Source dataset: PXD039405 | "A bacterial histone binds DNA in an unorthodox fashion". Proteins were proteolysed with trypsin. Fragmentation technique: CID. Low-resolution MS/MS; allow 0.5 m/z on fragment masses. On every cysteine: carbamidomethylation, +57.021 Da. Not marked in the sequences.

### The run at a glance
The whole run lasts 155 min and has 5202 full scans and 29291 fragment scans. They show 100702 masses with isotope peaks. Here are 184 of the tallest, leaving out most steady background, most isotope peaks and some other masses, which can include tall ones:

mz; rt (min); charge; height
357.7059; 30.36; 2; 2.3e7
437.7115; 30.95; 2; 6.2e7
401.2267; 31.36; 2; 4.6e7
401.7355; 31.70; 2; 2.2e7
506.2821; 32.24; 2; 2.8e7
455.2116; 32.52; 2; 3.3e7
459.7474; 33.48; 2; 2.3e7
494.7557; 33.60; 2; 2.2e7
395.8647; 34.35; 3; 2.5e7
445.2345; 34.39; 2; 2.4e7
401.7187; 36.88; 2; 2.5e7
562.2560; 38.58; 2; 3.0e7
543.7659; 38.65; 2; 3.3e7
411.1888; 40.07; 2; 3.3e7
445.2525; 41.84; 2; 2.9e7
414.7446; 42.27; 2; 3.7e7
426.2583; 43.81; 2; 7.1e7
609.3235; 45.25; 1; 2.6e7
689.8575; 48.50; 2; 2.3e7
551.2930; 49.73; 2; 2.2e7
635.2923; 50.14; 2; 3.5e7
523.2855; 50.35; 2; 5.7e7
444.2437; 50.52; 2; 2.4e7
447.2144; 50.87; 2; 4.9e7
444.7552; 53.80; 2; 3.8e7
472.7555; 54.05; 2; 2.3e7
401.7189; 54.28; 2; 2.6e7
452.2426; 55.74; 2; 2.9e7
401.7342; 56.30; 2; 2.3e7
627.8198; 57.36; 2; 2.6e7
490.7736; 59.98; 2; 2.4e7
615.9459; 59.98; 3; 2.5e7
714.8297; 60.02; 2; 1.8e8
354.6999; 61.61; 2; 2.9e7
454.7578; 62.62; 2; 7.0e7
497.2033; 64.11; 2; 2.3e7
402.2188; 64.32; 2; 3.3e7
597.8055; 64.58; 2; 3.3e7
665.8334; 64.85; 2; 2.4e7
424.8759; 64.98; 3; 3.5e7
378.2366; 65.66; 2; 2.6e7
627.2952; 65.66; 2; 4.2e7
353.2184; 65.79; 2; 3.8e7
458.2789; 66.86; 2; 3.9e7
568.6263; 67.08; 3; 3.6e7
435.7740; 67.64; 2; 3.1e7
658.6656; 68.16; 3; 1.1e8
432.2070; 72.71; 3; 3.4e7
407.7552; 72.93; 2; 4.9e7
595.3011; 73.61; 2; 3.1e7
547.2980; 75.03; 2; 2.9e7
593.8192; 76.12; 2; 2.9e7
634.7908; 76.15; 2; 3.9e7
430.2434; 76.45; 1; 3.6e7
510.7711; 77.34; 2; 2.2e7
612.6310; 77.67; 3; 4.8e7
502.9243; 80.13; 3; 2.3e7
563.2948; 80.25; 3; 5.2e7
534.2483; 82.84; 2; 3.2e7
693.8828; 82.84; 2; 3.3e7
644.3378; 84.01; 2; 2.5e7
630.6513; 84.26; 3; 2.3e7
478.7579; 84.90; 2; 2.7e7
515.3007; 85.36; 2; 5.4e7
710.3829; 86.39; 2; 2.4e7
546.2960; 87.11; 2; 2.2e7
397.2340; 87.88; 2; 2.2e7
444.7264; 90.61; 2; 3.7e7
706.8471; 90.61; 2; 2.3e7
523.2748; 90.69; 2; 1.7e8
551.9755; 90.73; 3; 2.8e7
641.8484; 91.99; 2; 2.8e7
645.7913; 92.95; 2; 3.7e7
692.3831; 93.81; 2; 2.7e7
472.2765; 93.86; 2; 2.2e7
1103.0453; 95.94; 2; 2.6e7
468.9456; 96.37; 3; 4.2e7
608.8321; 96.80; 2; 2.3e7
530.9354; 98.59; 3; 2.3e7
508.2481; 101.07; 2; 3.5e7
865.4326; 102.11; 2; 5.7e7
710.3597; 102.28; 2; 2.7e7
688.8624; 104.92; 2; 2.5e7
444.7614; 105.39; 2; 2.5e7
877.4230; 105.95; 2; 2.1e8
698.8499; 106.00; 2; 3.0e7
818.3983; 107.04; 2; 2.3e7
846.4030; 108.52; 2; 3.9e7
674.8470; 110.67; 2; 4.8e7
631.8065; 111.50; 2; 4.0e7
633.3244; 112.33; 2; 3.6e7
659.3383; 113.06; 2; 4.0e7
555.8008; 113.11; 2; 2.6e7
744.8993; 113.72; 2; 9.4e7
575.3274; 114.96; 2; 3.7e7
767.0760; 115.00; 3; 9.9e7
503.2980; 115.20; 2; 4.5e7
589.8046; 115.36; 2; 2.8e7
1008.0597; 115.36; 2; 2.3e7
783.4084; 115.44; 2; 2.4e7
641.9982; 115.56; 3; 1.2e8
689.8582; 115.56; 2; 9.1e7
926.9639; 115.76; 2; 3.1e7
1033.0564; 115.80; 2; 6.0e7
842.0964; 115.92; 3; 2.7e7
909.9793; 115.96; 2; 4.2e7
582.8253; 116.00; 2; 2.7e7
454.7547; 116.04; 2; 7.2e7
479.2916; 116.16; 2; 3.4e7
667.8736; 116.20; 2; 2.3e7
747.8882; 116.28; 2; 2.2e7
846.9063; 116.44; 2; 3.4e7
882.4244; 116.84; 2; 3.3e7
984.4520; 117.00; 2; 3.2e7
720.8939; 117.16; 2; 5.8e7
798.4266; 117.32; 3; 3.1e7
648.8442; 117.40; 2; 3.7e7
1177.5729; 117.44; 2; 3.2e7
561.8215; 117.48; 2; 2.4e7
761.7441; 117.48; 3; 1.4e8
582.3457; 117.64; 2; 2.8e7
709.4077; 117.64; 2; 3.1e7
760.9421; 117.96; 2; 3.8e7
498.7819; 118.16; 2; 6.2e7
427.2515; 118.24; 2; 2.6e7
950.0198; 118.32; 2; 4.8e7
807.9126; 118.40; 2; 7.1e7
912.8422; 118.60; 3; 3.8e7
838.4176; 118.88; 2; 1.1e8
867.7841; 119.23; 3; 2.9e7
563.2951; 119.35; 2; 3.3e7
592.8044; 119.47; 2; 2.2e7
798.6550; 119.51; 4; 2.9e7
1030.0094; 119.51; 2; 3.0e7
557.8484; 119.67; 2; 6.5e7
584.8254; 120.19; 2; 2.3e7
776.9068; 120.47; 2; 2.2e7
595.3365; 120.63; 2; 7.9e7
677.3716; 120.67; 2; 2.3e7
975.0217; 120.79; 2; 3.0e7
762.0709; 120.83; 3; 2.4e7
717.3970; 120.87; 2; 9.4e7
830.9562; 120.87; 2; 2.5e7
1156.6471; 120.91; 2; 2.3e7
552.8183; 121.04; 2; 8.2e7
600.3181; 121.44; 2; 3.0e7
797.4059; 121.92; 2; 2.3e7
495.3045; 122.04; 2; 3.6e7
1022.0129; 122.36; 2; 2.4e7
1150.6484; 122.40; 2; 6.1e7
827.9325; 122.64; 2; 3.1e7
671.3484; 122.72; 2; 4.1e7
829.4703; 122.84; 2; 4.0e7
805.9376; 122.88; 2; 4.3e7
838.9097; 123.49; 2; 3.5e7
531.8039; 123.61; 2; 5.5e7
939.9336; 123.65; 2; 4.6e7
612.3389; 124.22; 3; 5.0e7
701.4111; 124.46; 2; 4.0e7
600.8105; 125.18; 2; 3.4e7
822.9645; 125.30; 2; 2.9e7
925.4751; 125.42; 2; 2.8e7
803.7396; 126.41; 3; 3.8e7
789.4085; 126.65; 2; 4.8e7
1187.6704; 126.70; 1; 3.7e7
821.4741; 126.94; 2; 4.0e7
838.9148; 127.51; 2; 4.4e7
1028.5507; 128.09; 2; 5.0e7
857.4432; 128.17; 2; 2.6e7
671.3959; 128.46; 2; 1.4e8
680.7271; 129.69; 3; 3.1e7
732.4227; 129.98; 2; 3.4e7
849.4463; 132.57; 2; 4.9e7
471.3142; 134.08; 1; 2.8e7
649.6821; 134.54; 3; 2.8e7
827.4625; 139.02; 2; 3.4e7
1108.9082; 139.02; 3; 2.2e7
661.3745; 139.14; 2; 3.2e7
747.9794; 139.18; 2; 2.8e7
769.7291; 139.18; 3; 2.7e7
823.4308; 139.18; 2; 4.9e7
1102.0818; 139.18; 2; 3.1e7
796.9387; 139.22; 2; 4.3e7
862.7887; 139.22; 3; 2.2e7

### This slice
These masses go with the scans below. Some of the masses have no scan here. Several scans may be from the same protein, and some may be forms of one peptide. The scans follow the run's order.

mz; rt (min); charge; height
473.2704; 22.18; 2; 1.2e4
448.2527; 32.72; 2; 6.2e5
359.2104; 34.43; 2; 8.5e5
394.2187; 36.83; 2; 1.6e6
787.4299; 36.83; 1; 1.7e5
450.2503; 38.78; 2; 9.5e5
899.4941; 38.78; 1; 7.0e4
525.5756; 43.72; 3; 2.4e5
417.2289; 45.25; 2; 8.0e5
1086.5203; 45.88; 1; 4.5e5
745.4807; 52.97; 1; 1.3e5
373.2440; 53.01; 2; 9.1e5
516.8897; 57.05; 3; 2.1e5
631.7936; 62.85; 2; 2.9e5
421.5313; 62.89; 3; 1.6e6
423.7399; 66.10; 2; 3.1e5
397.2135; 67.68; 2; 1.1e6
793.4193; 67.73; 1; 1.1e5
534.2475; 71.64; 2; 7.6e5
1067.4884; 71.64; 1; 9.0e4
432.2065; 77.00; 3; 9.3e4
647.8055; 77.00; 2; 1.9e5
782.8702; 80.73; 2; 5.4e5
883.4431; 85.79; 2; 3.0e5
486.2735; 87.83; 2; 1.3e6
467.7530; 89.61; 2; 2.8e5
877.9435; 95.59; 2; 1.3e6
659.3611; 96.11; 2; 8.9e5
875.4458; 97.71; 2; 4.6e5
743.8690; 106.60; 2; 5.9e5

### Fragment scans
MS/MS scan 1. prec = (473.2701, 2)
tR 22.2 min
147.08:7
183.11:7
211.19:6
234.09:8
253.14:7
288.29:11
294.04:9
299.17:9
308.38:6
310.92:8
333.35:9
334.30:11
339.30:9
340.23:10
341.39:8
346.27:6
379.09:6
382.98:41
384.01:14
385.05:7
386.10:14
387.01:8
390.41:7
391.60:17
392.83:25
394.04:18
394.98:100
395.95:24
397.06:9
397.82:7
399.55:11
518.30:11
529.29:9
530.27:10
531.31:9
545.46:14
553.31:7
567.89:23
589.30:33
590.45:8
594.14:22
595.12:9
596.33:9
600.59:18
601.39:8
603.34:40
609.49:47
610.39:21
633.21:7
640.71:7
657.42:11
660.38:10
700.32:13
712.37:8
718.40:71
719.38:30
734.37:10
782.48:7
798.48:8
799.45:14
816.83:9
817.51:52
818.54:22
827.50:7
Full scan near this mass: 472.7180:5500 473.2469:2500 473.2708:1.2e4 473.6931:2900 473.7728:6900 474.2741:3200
Peak labels: 147.08 (y(1)) | 234.09 (y(2)) | 333.35 (y(3)) | 518.30 (y(5)) | 589.30 (y(6)) | 718.40 (y(7)) | 817.51 (y(8)) | 712.37 (b(7)) | 799.45 (b(8)) | 211.19 (b(2)-NH3) | 339.30 (b(3)-H2O) | 340.23 (b(3)-NH3) | 782.48 (b(8)-NH3) | 590.45 (y(6)+i) | 719.38 (y(7)+i) | 818.54 (y(8)+i)
Proposed peptide: KVEAGQVSK [high, 99%]
From: DNA-directed RNA polymerase subunit beta (rpoB, Q6MJ09)

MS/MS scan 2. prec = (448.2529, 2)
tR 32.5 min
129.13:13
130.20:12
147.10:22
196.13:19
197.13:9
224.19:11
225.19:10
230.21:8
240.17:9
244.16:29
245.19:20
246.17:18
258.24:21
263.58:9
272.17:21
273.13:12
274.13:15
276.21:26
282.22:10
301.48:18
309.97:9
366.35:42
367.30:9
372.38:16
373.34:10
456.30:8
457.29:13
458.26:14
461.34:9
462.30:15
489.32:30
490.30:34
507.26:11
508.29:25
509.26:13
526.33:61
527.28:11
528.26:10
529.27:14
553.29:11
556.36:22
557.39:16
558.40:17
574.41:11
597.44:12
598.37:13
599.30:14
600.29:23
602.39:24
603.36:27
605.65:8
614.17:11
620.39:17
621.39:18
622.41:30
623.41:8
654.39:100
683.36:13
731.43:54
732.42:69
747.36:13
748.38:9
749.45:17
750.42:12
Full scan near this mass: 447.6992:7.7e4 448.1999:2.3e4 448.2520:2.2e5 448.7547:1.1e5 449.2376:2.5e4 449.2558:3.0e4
Peak labels: 147.10 (y(1)) | 276.21 (y(2)) | 526.33 (y(4)) | 597.44 (y(5)) | 654.39 (y(6)) | 507.26 (b(5)) | 620.39 (b(6)) | 749.45 (b(7)) | 129.13 (y(1)-H2O) | 508.29 (y(4)-H2O) | 224.19 (b(2)-H2O) | 282.22 (b(3)-NH3) | 489.32 (b(5)-H2O) | 490.30 (b(5)-NH3) | 602.39 (b(6)-H2O) | 603.36 (b(6)-NH3) | 731.43 (b(7)-H2O) | 732.42 (b(7)-NH3) | 527.28 (y(4)+i)
Proposed peptide: QLGAHLEK [high, 99%]
From: DNA-directed RNA polymerase subunit beta (rpoB, Q6MJ09)

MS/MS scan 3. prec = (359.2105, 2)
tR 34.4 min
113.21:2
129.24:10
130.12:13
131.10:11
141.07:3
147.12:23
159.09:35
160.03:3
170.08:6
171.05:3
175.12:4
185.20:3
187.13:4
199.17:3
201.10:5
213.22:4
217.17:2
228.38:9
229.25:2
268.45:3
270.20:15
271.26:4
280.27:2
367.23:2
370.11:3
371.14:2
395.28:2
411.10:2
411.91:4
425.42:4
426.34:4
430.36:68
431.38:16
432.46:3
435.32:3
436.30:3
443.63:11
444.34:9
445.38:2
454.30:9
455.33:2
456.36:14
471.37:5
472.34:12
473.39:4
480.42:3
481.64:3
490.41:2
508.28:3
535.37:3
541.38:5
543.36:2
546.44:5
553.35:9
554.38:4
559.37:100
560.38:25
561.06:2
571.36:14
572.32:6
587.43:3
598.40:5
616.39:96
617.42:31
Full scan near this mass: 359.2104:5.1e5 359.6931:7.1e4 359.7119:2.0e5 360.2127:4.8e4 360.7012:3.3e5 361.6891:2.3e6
Peak labels: 147.12 (y(1)) | 430.36 (y(4)) | 559.37 (y(5)) | 616.39 (y(6)) | 159.09 (b(2)) | 472.34 (b(5)) | 571.36 (b(6)) | 130.12 (y(1)-NH3) | 541.38 (y(5)-H2O) | 598.40 (y(6)-H2O) | 141.07 (b(2)-H2O) | 270.20 (b(3)-H2O) | 454.30 (b(5)-H2O) | 553.35 (b(6)-H2O) | 431.38 (y(4)+i) | 455.33 (b(5)-H2O+i) | 473.39 (b(5)+i) | 554.38 (b(6)-H2O+i) | 560.38 (y(5)+i) | 572.32 (b(6)+i) | 617.42 (y(6)+i)
Proposed peptide: TGEALVK [medium, 80%]
From: DNA-directed RNA polymerase subunit beta (rpoB, Q6MJ09), if the peptide is right

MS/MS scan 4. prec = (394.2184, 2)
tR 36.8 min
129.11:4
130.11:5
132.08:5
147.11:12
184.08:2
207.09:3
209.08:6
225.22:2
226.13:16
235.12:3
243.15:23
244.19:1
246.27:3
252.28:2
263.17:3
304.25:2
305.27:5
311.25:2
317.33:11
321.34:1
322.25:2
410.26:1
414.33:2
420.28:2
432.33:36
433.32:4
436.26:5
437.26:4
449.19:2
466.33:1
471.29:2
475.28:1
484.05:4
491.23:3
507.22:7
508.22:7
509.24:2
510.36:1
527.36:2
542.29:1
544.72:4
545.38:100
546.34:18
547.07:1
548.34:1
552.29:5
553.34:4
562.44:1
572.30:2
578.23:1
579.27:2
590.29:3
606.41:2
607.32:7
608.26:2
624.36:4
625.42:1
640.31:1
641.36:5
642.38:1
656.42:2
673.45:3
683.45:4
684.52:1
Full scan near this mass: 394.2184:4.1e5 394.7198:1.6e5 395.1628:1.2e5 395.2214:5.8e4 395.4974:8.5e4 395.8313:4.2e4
Peak labels: 147.11 (y(1)) | 246.27 (y(2)) | 317.33 (y(3)) | 432.33 (y(4)) | 545.38 (y(5)) | 673.45 (y(6)) | 243.15 (b(2)) | 641.36 (b(6)) | 129.11 (y(1)-H2O) | 130.11 (y(1)-NH3) | 414.33 (y(4)-H2O) | 656.42 (y(6)-NH3) | 225.22 (b(2)-H2O) | 226.13 (b(2)-NH3) | 624.36 (b(6)-NH3) | 433.32 (y(4)+i) | 546.34 (y(5)+i) | 625.42 (b(6)-NH3+i) | 642.38 (b(6)+i)
Proposed peptide: NQLDAVK [high, 98%]
From: DNA-directed RNA polymerase subunit beta (rpoB, Q6MJ09)

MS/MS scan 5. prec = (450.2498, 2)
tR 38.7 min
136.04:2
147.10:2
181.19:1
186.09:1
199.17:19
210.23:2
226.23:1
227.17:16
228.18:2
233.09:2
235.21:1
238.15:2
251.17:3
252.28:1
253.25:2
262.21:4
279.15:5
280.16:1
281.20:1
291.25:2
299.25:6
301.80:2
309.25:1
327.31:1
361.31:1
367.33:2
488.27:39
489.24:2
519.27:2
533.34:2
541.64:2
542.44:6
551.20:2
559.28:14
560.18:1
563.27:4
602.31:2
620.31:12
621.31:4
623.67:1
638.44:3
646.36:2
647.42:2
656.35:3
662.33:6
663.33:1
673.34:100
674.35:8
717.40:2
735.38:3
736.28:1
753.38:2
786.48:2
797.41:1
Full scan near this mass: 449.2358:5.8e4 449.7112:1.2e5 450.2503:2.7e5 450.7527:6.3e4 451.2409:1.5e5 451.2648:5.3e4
Peak labels: 262.21 (y(2)) | 488.27 (y(4)) | 559.28 (y(5)) | 673.34 (y(6)) | 786.48 (y(7)) | 227.17 (b(2)) | 638.44 (b(6)) | 656.35 (y(6)-NH3) | 620.31 (b(6)-H2O) | 199.17 (a(2)) | 489.24 (y(4)+i) | 560.18 (y(5)+i) | 674.35 (y(6)+i)
Proposed peptide: IINAPESR [high, 98%]
From: Type 2 DNA topoisomerase 6 subunit B (top6B, Q6MJB6)

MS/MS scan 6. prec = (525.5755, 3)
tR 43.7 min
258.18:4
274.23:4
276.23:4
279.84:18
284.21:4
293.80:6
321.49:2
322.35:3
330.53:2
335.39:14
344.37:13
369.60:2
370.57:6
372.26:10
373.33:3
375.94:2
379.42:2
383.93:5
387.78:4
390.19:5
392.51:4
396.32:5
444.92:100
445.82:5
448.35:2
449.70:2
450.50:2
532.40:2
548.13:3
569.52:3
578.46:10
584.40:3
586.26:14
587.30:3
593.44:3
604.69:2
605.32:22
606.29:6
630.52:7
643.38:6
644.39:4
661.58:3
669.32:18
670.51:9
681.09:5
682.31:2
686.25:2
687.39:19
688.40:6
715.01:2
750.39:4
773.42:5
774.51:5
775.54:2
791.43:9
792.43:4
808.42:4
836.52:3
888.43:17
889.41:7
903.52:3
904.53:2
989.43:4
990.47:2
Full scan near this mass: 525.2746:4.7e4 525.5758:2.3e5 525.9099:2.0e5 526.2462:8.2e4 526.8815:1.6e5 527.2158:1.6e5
Peak labels: -
Proposed peptide: not identified

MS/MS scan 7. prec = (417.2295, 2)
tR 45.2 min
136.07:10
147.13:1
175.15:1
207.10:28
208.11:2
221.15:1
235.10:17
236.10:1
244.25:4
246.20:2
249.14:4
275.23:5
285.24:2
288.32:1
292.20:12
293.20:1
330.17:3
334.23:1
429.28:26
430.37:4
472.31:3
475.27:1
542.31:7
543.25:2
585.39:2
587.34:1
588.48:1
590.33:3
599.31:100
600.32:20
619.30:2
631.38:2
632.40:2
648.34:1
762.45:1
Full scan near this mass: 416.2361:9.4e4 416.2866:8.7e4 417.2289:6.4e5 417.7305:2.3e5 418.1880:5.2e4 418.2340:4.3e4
Peak labels: 244.25 (y(2)) | 429.28 (y(4)) | 542.31 (y(5)) | 599.31 (y(6)) | 235.10 (b(2)) | 292.20 (b(3)) | 590.33 (b(6)) | 275.23 (b(3)-NH3) | 207.10 (a(2)) | 136.07 (immonium Y) | 430.37 (y(4)+i) | 543.25 (y(5)+i) | 600.32 (y(6)+i)
Proposed peptide: AYGLGQPK [high, 99%]
From: Type 2 DNA topoisomerase 6 subunit B (top6B, Q6MJB6)

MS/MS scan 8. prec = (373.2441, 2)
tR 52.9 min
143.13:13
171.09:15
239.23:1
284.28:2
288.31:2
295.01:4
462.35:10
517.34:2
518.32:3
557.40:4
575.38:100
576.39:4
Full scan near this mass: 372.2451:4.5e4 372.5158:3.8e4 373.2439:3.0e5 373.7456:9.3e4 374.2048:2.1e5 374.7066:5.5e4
Peak labels: 462.35 (y(4)) | 575.38 (y(5)) | 171.09 (b(2)) | 284.28 (b(3)) | 557.40 (y(5)-H2O) | 143.13 (a(2)) | 576.39 (y(5)+i)
Proposed peptide: AVLTTLK [fairly high, 90%]
From: Type 2 DNA topoisomerase 6 subunit B (top6B, Q6MJB6)

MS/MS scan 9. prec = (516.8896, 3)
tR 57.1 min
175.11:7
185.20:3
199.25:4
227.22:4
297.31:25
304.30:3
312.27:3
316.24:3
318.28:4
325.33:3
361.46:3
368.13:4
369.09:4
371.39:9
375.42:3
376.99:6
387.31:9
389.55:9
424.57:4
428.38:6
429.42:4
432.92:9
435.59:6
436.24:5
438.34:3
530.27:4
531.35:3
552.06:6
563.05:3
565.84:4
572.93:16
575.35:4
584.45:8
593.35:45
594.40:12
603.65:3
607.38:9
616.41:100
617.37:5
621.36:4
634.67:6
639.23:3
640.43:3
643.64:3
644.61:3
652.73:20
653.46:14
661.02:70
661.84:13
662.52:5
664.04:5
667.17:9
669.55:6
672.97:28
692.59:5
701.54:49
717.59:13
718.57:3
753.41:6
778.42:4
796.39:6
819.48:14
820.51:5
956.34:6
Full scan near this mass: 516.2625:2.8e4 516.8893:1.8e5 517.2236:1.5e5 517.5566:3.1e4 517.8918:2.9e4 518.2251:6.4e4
Peak labels: 175.11 (y(1)) | 312.27 (y(2)) | 593.35 (y(5)) | 297.31 (y(5)^2) | 753.41 (y(6)) | 572.93 (y(9)^2) | 616.41 (y(10)^2) | 672.97 (y(11)^2) | 701.54 (y(12)^2) | 318.28 (b(3)) | 667.17 (b(6)) | 796.39 (b(7)) | 956.34 (b(8)) | 575.35 (y(5)-H2O) | 432.92 (y(7)-H2O^2) | 607.38 (y(10)-H2O^2) | 387.31 (b(4)-H2O) | 389.55 (b(7)-H2O^2) | 594.40 (y(5)+i)
Proposed peptide: FGISM[+15.9949]DECPPSHR [high, 99%]
From: DNA-directed RNA polymerase subunit beta (rpoB, Q6MJ09)

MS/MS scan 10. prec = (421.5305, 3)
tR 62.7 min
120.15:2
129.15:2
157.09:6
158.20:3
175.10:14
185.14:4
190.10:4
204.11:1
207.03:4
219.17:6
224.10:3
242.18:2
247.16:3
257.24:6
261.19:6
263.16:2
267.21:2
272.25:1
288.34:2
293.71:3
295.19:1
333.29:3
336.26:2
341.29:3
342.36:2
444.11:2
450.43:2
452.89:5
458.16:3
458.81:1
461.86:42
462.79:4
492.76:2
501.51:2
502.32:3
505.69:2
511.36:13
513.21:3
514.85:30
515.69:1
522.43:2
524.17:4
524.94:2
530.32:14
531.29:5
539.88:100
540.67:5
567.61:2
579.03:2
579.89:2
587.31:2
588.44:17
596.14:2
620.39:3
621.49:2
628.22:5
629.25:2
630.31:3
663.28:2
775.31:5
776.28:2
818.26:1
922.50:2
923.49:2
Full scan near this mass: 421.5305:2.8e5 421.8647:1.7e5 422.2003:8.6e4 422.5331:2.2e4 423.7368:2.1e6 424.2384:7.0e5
Peak labels: 261.19 (y(3)) | 513.21 (y(5)) | 257.24 (y(5)^2) | 628.22 (y(6)) | 775.31 (y(7)) | 922.50 (y(8)) | 461.86 (y(8)^2) | 511.36 (y(9)^2) | 539.88 (y(10)^2) | 588.44 (y(11)^2) | 185.14 (b(2)) | 242.18 (b(3)) | 530.32 (b(10)^2) | 224.10 (b(3)-H2O) | 157.09 (a(2)) | 120.15 (immonium F) | 629.25 (y(6)+i) | 776.28 (y(7)+i) | 923.49 (y(8)+i)
Proposed peptide: SPGVFFDHDGGK [high, 99%]
From: DNA-directed RNA polymerase subunit beta (rpoB, Q6MJ09)

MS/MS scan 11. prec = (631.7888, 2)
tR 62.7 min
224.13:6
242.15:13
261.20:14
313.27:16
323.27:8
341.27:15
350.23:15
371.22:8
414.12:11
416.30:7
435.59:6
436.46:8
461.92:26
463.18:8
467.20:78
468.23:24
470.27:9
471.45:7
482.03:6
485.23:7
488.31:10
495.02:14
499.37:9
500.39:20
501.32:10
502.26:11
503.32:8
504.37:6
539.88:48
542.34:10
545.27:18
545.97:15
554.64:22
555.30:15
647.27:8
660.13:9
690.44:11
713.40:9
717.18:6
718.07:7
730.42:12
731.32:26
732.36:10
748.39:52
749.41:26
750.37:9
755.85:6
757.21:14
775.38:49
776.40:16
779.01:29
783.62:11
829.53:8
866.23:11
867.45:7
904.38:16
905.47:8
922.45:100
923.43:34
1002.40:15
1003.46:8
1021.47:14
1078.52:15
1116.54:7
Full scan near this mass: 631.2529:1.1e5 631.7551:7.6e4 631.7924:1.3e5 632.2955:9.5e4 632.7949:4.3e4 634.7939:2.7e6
Same neutral mass as scan 10, in a different charge state and at about the same time. Shared peaks include that scan's b(3), y(3), y(7), y(8), y(8)^2 and y(10)^2.
Peak labels: 261.20 (y(3)) | 775.38 (y(7)) | 922.45 (y(8)) | 461.92 (y(8)^2) | 1021.47 (y(9)) | 1078.52 (y(10)) | 539.88 (y(10)^2) | 242.15 (b(3)) | 341.27 (b(4)) | 488.31 (b(5)) | 1002.40 (b(9)) | 1116.54 (b(11)) | 224.13 (b(3)-H2O) | 323.27 (b(4)-H2O) | 470.27 (b(5)-H2O) | 313.27 (a(4)) | 776.40 (y(7)+i) | 923.43 (y(8)+i)
Proposed peptide: SPGVFFDHDGGK [fairly high, 90%]
From: DNA-directed RNA polymerase subunit beta (rpoB, Q6MJ09)

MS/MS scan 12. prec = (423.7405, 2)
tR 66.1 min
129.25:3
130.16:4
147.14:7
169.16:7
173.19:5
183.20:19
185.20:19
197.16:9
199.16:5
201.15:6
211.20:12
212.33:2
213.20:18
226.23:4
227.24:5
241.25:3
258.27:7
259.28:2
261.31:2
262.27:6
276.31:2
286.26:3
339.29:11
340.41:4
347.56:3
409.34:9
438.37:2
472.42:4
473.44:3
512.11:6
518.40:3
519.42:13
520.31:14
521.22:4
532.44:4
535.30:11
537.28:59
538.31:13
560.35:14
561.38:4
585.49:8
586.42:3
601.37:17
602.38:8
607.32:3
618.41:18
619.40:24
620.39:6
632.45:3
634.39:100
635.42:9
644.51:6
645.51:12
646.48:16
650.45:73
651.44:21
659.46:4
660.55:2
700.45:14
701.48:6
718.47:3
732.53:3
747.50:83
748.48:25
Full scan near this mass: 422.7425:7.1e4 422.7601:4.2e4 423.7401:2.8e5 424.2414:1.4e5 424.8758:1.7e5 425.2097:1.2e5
Peak labels: 147.14 (y(1)) | 262.27 (y(2)) | 409.34 (y(3)) | 537.28 (y(4)) | 650.45 (y(5)) | 747.50 (y(6)) | 197.16 (b(2)) | 438.37 (b(4)) | 585.49 (b(5)) | 700.45 (b(6)) | 129.25 (y(1)-H2O) | 130.16 (y(1)-NH3) | 519.42 (y(4)-H2O) | 520.31 (y(4)-NH3) | 632.45 (y(5)-H2O) | 169.16 (a(2)) | 521.22 (y(4)-NH3+i) | 538.31 (y(4)+i) | 586.42 (b(5)+i) | 651.44 (y(5)+i) | 701.48 (b(6)+i) | 748.48 (y(6)+i)
Proposed peptide: VPLQFDK [high, 99%]
From: Type 2 DNA topoisomerase 6 subunit B (top6B, Q6MJB6)

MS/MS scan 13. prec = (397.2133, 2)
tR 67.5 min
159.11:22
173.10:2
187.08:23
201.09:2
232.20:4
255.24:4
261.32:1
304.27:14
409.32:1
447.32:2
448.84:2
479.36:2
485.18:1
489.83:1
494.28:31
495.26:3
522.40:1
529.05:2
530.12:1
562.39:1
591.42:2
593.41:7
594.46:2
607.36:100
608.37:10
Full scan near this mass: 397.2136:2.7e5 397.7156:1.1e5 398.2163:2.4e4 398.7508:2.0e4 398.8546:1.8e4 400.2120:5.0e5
Peak labels: 232.20 (y(2)) | 494.28 (y(4)) | 607.36 (y(5)) | 304.27 (y(5)^2) | 187.08 (b(2)) | 447.32 (b(4)) | 159.11 (a(2)) | 495.26 (y(4)+i) | 608.37 (y(5)+i)
Proposed peptide: SVLFDGR [fairly high, 95%]
From: DNA-directed RNA polymerase subunit beta (rpoB, Q6MJ09)

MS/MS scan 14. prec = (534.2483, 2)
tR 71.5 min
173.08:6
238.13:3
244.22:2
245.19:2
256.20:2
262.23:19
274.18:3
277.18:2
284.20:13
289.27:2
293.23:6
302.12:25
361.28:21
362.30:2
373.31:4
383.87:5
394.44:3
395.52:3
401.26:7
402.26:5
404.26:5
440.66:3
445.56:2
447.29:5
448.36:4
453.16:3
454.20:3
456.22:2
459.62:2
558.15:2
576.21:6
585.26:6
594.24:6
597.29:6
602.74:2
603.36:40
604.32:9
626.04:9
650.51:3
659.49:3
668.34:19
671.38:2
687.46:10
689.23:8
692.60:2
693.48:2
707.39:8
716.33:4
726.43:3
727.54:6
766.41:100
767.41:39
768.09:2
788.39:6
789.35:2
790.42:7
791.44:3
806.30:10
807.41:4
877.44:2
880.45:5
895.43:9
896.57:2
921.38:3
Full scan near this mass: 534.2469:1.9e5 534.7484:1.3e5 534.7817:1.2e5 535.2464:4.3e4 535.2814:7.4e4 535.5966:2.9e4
Peak labels: 262.23 (y(2)) | 361.28 (y(3)) | 603.36 (y(5)) | 766.41 (y(6)) | 895.43 (y(7)) | 173.08 (b(2)) | 302.12 (b(3)) | 594.24 (b(5)) | 707.39 (b(6)) | 806.30 (b(7)) | 921.38 (b(8)) | 244.22 (y(2)-H2O) | 245.19 (y(2)-NH3) | 456.22 (y(4)-H2O) | 585.26 (y(5)-H2O) | 877.44 (y(7)-H2O) | 284.20 (b(3)-H2O) | 576.21 (b(5)-H2O) | 689.23 (b(6)-H2O) | 788.39 (b(7)-H2O) | 274.18 (a(3)) | 362.30 (y(3)+i) | 604.32 (y(5)+i) | 767.41 (y(6)+i) | 789.35 (b(7)-H2O+i) | 807.41 (b(7)+i) | 896.57 (y(7)+i)
Proposed peptide: DGEYEIVDK [high, 99%]
From: DNA-directed RNA polymerase subunit beta (rpoB, Q6MJ09)

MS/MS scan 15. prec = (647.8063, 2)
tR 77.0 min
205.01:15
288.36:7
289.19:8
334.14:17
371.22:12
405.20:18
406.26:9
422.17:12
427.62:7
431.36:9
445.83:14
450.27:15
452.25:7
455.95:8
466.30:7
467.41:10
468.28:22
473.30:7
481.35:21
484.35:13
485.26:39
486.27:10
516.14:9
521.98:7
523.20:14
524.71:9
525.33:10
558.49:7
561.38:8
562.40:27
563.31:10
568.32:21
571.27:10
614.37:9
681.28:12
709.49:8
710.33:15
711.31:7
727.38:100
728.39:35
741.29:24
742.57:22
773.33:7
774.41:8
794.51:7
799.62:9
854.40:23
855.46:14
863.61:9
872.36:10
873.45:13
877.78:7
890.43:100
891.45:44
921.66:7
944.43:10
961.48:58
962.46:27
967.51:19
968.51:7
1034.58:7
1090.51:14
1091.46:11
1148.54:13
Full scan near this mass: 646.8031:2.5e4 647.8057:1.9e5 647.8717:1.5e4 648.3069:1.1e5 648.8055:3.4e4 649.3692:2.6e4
Peak labels: 371.22 (y(3)) | 485.26 (y(4)) | 614.37 (y(5)) | 727.38 (y(6)) | 890.43 (y(7)) | 445.83 (y(7)^2) | 961.48 (y(8)) | 481.35 (y(8)^2) | 1090.51 (y(9)) | 205.01 (b(2)) | 334.14 (b(3)) | 405.20 (b(4)) | 568.32 (b(5)) | 681.28 (b(6)) | 1148.54 (b(10)) | 468.28 (y(4)-NH3) | 709.49 (y(6)-H2O) | 710.33 (y(6)-NH3) | 873.45 (y(7)-NH3) | 944.43 (y(8)-NH3) | 486.27 (y(4)+i) | 711.31 (y(6)-NH3+i) | 728.39 (y(6)+i) | 891.45 (y(7)+i) | 962.46 (y(8)+i) | 1091.46 (y(9)+i)
Proposed peptide: GFEAYLENSHK [high, 99%]
From: Methyl accepting chemotaxis protein (tsr, Q6MMZ7)

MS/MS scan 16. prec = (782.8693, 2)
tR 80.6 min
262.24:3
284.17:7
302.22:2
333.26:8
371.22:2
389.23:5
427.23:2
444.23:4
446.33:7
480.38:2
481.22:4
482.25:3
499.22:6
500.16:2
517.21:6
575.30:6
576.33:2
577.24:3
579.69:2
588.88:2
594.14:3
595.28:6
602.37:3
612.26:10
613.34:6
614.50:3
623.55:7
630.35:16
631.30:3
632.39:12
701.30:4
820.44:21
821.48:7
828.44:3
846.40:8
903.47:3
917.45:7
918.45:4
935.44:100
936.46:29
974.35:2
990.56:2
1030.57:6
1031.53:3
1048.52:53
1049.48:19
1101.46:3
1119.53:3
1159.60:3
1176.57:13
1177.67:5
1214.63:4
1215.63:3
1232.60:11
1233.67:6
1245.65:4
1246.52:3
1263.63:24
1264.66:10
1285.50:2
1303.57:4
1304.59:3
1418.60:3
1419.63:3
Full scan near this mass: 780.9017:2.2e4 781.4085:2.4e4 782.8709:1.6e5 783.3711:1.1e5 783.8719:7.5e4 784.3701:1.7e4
Peak labels: 262.24 (y(2)) | 333.26 (y(3)) | 446.33 (y(4)) | 575.30 (y(5)) | 820.44 (y(8)) | 935.44 (y(9)) | 1048.52 (y(10)) | 1176.57 (y(11)) | 588.88 (y(11)^2) | 1263.63 (y(12)) | 632.39 (y(12)^2) | 302.22 (b(3)) | 389.23 (b(4)) | 517.21 (b(5)) | 630.35 (b(6)) | 846.40 (b(8)) | 903.47 (b(9)) | 990.56 (b(10)) | 1119.53 (b(11)) | 1232.60 (b(12)) | 1303.57 (b(13)) | 1418.60 (b(14)) | 701.30 (y(7)-H2O) | 917.45 (y(9)-H2O) | 1030.57 (y(10)-H2O) | 1159.60 (y(11)-NH3) | 1245.65 (y(12)-H2O) | 284.17 (b(3)-H2O) | 371.22 (b(4)-H2O) | 499.22 (b(5)-H2O) | 612.26 (b(6)-H2O) | 828.44 (b(8)-H2O) | 1101.46 (b(11)-H2O) | 1214.63 (b(12)-H2O) | 602.37 (a(6)) | 576.33 (y(5)+i) | 631.30 (b(6)+i) | 821.48 (y(8)+i) | 936.46 (y(9)+i) | 1049.48 (y(10)+i) | 1177.67 (y(11)+i) | 1233.67 (b(12)+i) | 1264.66 (y(12)+i) | 1304.59 (b(13)+i) | 1419.63 (b(14)+i)
Proposed peptide: DSVSQIDTGSEIADK [high, 98%]
From: Methyl accepting chemotaxis protein (tsr, Q6MMZ7)

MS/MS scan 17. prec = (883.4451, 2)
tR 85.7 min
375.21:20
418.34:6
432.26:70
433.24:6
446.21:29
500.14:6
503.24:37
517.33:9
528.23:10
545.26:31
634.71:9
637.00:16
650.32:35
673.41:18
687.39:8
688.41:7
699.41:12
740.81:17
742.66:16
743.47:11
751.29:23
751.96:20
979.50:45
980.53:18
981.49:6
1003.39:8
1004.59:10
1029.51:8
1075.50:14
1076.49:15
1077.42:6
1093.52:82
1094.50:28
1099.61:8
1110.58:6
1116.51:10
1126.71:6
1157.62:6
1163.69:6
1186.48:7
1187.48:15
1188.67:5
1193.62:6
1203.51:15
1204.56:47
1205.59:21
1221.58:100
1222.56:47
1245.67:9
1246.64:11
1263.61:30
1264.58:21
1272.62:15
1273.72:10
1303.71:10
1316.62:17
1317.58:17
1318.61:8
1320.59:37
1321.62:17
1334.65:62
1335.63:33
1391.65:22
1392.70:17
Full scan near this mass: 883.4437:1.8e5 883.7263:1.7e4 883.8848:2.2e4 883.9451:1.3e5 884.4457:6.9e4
Peak labels: 432.26 (y(4)) | 503.24 (y(5)) | 650.32 (y(6)) | 979.50 (y(9)) | 1093.52 (y(10)) | 1221.58 (y(11)) | 1320.59 (y(12)) | 1391.65 (y(13)) | 375.21 (b(3)) | 446.21 (b(4)) | 545.26 (b(5)) | 673.41 (b(6)) | 1003.39 (b(9)) | 1116.51 (b(10)) | 1263.61 (b(11)) | 1334.65 (b(12)) | 1075.50 (y(10)-H2O) | 1076.49 (y(10)-NH3) | 1204.56 (y(11)-NH3) | 687.39 (y(13)-H2O^2) | 528.23 (b(5)-NH3) | 1099.61 (b(10)-NH3) | 1245.67 (b(11)-H2O) | 1246.64 (b(11)-NH3) | 1316.62 (b(12)-H2O) | 1317.58 (b(12)-NH3) | 418.34 (a(4)) | 517.33 (a(5)) | 433.24 (y(4)+i) | 980.53 (y(9)+i) | 1077.42 (y(10)-NH3+i) | 1094.50 (y(10)+i) | 1205.59 (y(11)-NH3+i) | 1222.56 (y(11)+i) | 1264.58 (b(11)+i) | 1318.61 (b(12)-NH3+i) | 1321.62 (y(12)+i) | 1335.63 (b(12)+i) | 1392.70 (y(13)+i)
Proposed peptide: VFQAVQNTDLM[+15.9949]APSTK [high, 99%]
From: Type 2 DNA topoisomerase 6 subunit B (top6B, Q6MJB6)

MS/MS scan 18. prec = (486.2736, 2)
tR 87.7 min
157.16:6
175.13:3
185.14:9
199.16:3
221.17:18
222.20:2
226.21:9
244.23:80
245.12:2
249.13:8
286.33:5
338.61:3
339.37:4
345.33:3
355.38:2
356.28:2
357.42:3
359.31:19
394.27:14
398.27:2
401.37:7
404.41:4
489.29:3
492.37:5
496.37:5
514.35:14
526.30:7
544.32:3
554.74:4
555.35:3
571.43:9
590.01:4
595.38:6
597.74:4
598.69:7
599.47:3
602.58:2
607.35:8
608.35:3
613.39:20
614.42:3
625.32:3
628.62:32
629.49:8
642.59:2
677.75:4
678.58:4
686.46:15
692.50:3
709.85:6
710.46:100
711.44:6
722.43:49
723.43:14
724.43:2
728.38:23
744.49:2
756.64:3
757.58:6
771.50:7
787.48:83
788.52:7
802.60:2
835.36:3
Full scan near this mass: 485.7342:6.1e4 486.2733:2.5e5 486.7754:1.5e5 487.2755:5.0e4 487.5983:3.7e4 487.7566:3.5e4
Peak labels: 244.23 (y(2)) | 359.31 (y(3)) | 571.43 (y(5)) | 686.46 (y(6)) | 787.48 (y(7)) | 394.27 (y(7)^2) | 185.14 (b(2)) | 401.37 (b(4)) | 514.35 (b(5)) | 613.39 (b(6)) | 728.38 (b(7)) | 226.21 (y(2)-H2O) | 496.37 (b(5)-H2O) | 595.38 (b(6)-H2O) | 710.46 (b(7)-H2O) | 157.16 (a(2)) | 614.42 (b(6)+i) | 711.44 (b(7)-H2O+i) | 788.52 (y(7)+i)
Proposed peptide: ALTDIVDPK [high, 98%]
From: DNA-directed RNA polymerase subunit beta (rpoB, Q6MJ09)

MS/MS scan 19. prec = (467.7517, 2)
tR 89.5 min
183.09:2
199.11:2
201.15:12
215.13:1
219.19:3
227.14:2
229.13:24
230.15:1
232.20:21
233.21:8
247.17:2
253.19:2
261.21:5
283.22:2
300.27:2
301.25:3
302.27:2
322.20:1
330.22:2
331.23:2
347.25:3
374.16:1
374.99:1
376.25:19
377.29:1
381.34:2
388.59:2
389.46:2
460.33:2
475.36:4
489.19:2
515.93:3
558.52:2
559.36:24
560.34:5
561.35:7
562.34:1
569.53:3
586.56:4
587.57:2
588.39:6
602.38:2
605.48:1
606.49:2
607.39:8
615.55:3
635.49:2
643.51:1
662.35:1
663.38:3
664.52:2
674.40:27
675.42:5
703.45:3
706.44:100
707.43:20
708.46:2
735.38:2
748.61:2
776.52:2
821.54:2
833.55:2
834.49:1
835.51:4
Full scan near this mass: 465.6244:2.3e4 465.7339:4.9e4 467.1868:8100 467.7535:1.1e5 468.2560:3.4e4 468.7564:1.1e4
Peak labels: 232.20 (y(2)) | 347.25 (y(3)) | 460.33 (y(4)) | 559.36 (y(5)) | 706.44 (y(6)) | 835.51 (y(7)) | 229.13 (b(2)) | 376.25 (b(3)) | 475.36 (b(4)) | 588.39 (b(5)) | 703.45 (b(6)) | 201.15 (a(2)) | 377.29 (b(3)+i) | 560.34 (y(5)+i) | 707.43 (y(6)+i)
Proposed peptide: VEFVLDGR [high, 99%]
From: Type 2 DNA topoisomerase 6 subunit B (top6B, Q6MJB6)

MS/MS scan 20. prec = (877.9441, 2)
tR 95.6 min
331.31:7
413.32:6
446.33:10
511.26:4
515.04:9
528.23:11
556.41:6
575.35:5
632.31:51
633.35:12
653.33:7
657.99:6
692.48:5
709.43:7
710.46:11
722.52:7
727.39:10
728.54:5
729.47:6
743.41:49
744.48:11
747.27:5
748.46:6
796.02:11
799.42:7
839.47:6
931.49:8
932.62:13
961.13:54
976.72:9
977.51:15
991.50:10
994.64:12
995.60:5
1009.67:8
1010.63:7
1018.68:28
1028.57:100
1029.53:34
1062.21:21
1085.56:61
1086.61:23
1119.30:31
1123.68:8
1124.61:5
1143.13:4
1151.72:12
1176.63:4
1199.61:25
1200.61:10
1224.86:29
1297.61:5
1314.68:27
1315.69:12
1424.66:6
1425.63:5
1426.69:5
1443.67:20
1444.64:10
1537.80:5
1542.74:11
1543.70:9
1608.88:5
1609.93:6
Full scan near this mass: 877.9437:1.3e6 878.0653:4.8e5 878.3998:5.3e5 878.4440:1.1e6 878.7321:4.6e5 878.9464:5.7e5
Peak labels: 331.31 (y(3)) | 446.33 (y(4)) | 575.35 (y(5)) | 632.31 (y(6)) | 931.49 (y(9)) | 1028.57 (y(10)) | 515.04 (y(10)^2) | 1085.56 (y(11)) | 1199.61 (y(12)) | 1314.68 (y(13)) | 657.99 (y(13)^2) | 1443.67 (y(14)) | 722.52 (y(14)^2) | 1542.74 (y(15)) | 556.41 (b(5)) | 727.39 (b(7)) | 994.64 (b(10)) | 1123.68 (b(11)) | 1424.66 (b(14)) | 1537.80 (b(15)) | 1608.88 (b(16)) | 743.41 (y(7)-H2O) | 1297.61 (y(13)-NH3) | 653.33 (b(6)-NH3) | 709.43 (b(7)-H2O) | 710.46 (b(7)-NH3) | 977.51 (b(10)-NH3) | 413.32 (a(4)) | 528.23 (a(5)) | 633.35 (y(6)+i) | 728.54 (b(7)+i) | 744.48 (y(7)-H2O+i) | 995.60 (b(10)+i) | 1029.53 (y(10)+i) | 1086.61 (y(11)+i) | 1124.61 (b(11)+i) | 1200.61 (y(12)+i) | 1315.69 (y(13)+i) | 1444.64 (y(14)+i) | 1543.70 (y(15)+i) | 1609.93 (b(16)+i)
Proposed peptide: IVVEDNGPGIEGEDLAK [high, 99%]
From: Type 2 DNA topoisomerase 6 subunit B (top6B, Q6MJB6)

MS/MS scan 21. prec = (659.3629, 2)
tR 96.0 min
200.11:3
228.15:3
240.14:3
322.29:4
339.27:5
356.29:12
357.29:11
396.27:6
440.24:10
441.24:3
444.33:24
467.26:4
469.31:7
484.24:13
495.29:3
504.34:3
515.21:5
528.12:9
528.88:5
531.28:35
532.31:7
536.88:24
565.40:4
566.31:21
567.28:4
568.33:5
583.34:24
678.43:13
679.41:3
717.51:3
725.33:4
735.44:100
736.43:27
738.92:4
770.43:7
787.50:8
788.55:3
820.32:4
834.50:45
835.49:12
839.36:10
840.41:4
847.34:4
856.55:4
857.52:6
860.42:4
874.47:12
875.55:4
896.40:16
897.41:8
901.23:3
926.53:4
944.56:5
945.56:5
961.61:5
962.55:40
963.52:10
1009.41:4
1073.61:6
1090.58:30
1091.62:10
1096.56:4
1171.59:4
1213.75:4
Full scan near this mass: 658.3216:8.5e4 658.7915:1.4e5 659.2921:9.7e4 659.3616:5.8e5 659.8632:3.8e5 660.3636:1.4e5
Peak labels: 357.29 (y(3)) | 444.33 (y(4)) | 531.28 (y(5)) | 678.43 (y(6)) | 735.44 (y(7)) | 834.50 (y(8)) | 962.55 (y(9)) | 1090.58 (y(10)) | 228.15 (b(2)) | 356.29 (b(3)) | 484.24 (b(4)) | 583.34 (b(5)) | 787.50 (b(7)) | 874.47 (b(8)) | 961.61 (b(9)) | 1171.59 (b(11)) | 717.51 (y(7)-H2O) | 1073.61 (y(10)-NH3) | 536.88 (y(10)-H2O^2) | 467.26 (b(4)-NH3) | 565.40 (b(5)-H2O) | 566.31 (b(5)-NH3) | 770.43 (b(7)-NH3) | 856.55 (b(8)-H2O) | 857.52 (b(8)-NH3) | 200.11 (a(2)) | 532.31 (y(5)+i) | 567.28 (b(5)-NH3+i) | 679.41 (y(6)+i) | 736.43 (y(7)+i) | 788.55 (b(7)+i) | 835.49 (y(8)+i) | 875.55 (b(8)+i) | 963.52 (y(9)+i) | 1091.62 (y(10)+i)
Proposed peptide: NLQQVGFSSPLK [high, 99%]
From: Type 2 DNA topoisomerase 6 subunit B (top6B, Q6MJB6)

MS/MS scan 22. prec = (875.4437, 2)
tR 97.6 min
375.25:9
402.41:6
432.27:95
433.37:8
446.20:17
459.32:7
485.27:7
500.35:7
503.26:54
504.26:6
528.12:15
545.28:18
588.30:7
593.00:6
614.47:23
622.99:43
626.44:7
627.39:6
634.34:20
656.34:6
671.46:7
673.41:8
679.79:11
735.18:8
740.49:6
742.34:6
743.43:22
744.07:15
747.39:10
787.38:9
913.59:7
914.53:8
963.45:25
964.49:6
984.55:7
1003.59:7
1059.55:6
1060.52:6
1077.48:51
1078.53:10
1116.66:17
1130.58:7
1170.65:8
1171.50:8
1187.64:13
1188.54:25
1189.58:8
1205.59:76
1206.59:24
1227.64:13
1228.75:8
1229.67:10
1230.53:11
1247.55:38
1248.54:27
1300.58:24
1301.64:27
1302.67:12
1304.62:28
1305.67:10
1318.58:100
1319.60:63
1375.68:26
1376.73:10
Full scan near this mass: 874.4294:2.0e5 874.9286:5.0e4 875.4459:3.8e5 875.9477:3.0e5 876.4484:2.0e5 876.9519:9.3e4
Against scan 17, the neutral mass is about 16.00 Da lighter. Recurring here: scan 17's b(3), b(4), b(5), b(6), b(9), b(10), y(4) and y(5). Moved by the same mass: that scan's b(11) to 1247.55, b(12) to 1318.58, y(6) to 634.34, y(9) to 963.45, y(10) to 1077.48.
Peak labels: 432.27 (y(4)) | 503.26 (y(5)) | 634.34 (y(6)) | 747.39 (y(7)) | 963.45 (y(9)) | 1077.48 (y(10)) | 1205.59 (y(11)) | 1304.62 (y(12)) | 1375.68 (y(13)) | 375.25 (b(3)) | 446.20 (b(4)) | 545.28 (b(5)) | 673.41 (b(6)) | 787.38 (b(7)) | 1003.59 (b(9)) | 1116.66 (b(10)) | 1247.55 (b(11)) | 1318.58 (b(12)) | 485.27 (y(5)-H2O) | 1059.55 (y(10)-H2O) | 1187.64 (y(11)-H2O) | 1188.54 (y(11)-NH3) | 743.43 (y(14)-H2O^2) | 528.12 (b(5)-NH3) | 656.34 (b(6)-NH3) | 1229.67 (b(11)-H2O) | 1230.53 (b(11)-NH3) | 1300.58 (b(12)-H2O) | 1301.64 (b(12)-NH3) | 433.37 (y(4)+i) | 504.26 (y(5)+i) | 964.49 (y(9)+i) | 1078.53 (y(10)+i) | 1189.58 (y(11)-NH3+i) | 1206.59 (y(11)+i) | 1248.54 (b(11)+i) | 1302.67 (b(12)-NH3+i) | 1305.67 (y(12)+i) | 1319.60 (b(12)+i) | 1376.73 (y(13)+i)
Proposed peptide: VFQAVQNTDLMAPSTK [high, 99%]
From: Type 2 DNA topoisomerase 6 subunit B (top6B, Q6MJB6)

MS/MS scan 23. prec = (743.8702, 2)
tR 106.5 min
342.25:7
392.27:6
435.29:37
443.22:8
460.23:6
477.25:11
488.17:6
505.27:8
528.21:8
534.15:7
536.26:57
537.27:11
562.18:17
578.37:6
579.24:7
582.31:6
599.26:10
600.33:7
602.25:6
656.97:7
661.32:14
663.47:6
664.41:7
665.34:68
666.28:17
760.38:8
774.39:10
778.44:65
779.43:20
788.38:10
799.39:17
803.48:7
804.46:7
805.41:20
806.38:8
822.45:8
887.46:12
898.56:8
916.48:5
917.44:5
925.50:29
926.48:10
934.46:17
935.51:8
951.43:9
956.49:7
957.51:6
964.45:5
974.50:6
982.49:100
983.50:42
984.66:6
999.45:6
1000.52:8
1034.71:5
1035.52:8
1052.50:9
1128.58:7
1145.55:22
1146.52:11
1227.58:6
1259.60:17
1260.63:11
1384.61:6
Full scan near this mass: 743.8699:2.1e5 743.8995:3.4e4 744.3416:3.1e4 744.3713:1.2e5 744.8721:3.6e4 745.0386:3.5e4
Peak labels: 435.29 (y(3)) | 536.26 (y(4)) | 665.34 (y(5)) | 778.44 (y(6)) | 925.50 (y(7)) | 982.49 (y(8)) | 1145.55 (y(9)) | 1259.60 (y(10)) | 342.25 (b(3)) | 505.27 (b(4)) | 562.18 (b(5)) | 822.45 (b(7)) | 951.43 (b(8)) | 1052.50 (b(9)) | 760.38 (y(6)-H2O) | 964.45 (y(8)-H2O) | 1128.58 (y(9)-NH3) | 488.17 (b(4)-NH3) | 804.46 (b(7)-H2O) | 805.41 (b(7)-NH3) | 934.46 (b(8)-NH3) | 1035.52 (b(9)-NH3) | 477.25 (a(4)) | 537.27 (y(4)+i) | 666.28 (y(5)+i) | 779.43 (y(6)+i) | 806.38 (b(7)-NH3+i) | 926.48 (y(7)+i) | 935.51 (b(8)-NH3+i) | 983.50 (y(8)+i) | 1146.52 (y(9)+i) | 1260.63 (y(10)+i)
Proposed peptide: INNYGFIETPYR [high, 99%]
From: DNA-directed RNA polymerase subunit beta (rpoB, Q6MJ09)

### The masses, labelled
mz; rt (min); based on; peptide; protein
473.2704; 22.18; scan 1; KVEAGQVSK; rpoB
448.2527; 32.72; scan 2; QLGAHLEK; rpoB
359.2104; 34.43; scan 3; TGEALVK (uncertain); rpoB, if the peptide is right
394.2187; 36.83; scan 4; NQLDAVK; rpoB
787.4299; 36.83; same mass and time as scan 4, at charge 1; NQLDAVK; rpoB
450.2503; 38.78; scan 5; IINAPESR; top6B
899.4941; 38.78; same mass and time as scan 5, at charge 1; IINAPESR; top6B
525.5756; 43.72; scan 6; not assigned; -
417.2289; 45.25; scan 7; AYGLGQPK; top6B
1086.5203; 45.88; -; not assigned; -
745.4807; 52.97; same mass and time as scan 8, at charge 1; AVLTTLK; top6B
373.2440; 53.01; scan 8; AVLTTLK; top6B
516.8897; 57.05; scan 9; FGISM[+15.9949]DECPPSHR; rpoB
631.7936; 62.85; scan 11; SPGVFFDHDGGK; rpoB
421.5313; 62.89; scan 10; SPGVFFDHDGGK; rpoB
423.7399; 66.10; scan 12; VPLQFDK; top6B
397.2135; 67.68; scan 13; SVLFDGR; rpoB
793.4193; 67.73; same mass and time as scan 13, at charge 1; SVLFDGR; rpoB
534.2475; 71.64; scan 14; DGEYEIVDK; rpoB
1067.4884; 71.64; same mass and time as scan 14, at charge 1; DGEYEIVDK; rpoB
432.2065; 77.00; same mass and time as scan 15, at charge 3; GFEAYLENSHK; tsr
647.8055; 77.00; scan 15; GFEAYLENSHK; tsr
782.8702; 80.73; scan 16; DSVSQIDTGSEIADK; tsr
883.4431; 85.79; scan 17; VFQAVQNTDLM[+15.9949]APSTK; top6B
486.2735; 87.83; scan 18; ALTDIVDPK; rpoB
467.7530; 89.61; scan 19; VEFVLDGR; top6B
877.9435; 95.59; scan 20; IVVEDNGPGIEGEDLAK; top6B
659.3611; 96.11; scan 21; NLQQVGFSSPLK; top6B
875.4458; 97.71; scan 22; VFQAVQNTDLMAPSTK; top6B
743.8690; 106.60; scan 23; INNYGFIETPYR; rpoB

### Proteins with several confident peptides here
- Scans 1, 2, 4, 9, 10, 11, 13, 14, 18 and 23: 9 peptides of DNA-directed RNA polymerase subunit beta (rpoB, Q6MJ09). These scans cover residues 170-181, 269-277, 429-441, 604-624, 662-670, 1061-1067, 1168-1175 and 1247-1253 of its 1412 residues. Scan 3 may belong here too.
- Scans 5, 7, 8, 12, 17, 19, 20, 21 and 22: 8 peptides of Type 2 DNA topoisomerase 6 subunit B (top6B, Q6MJB6). These scans cover residues 16-34, 73-89, 173-180, 299-314, 381-387, 403-410 and 494-501 of its 589 residues.
- Scans 15 and 16: 2 peptides of Methyl accepting chemotaxis protein (tsr, Q6MMZ7). These scans cover residues 24-34 and 369-383 of its 532 residues.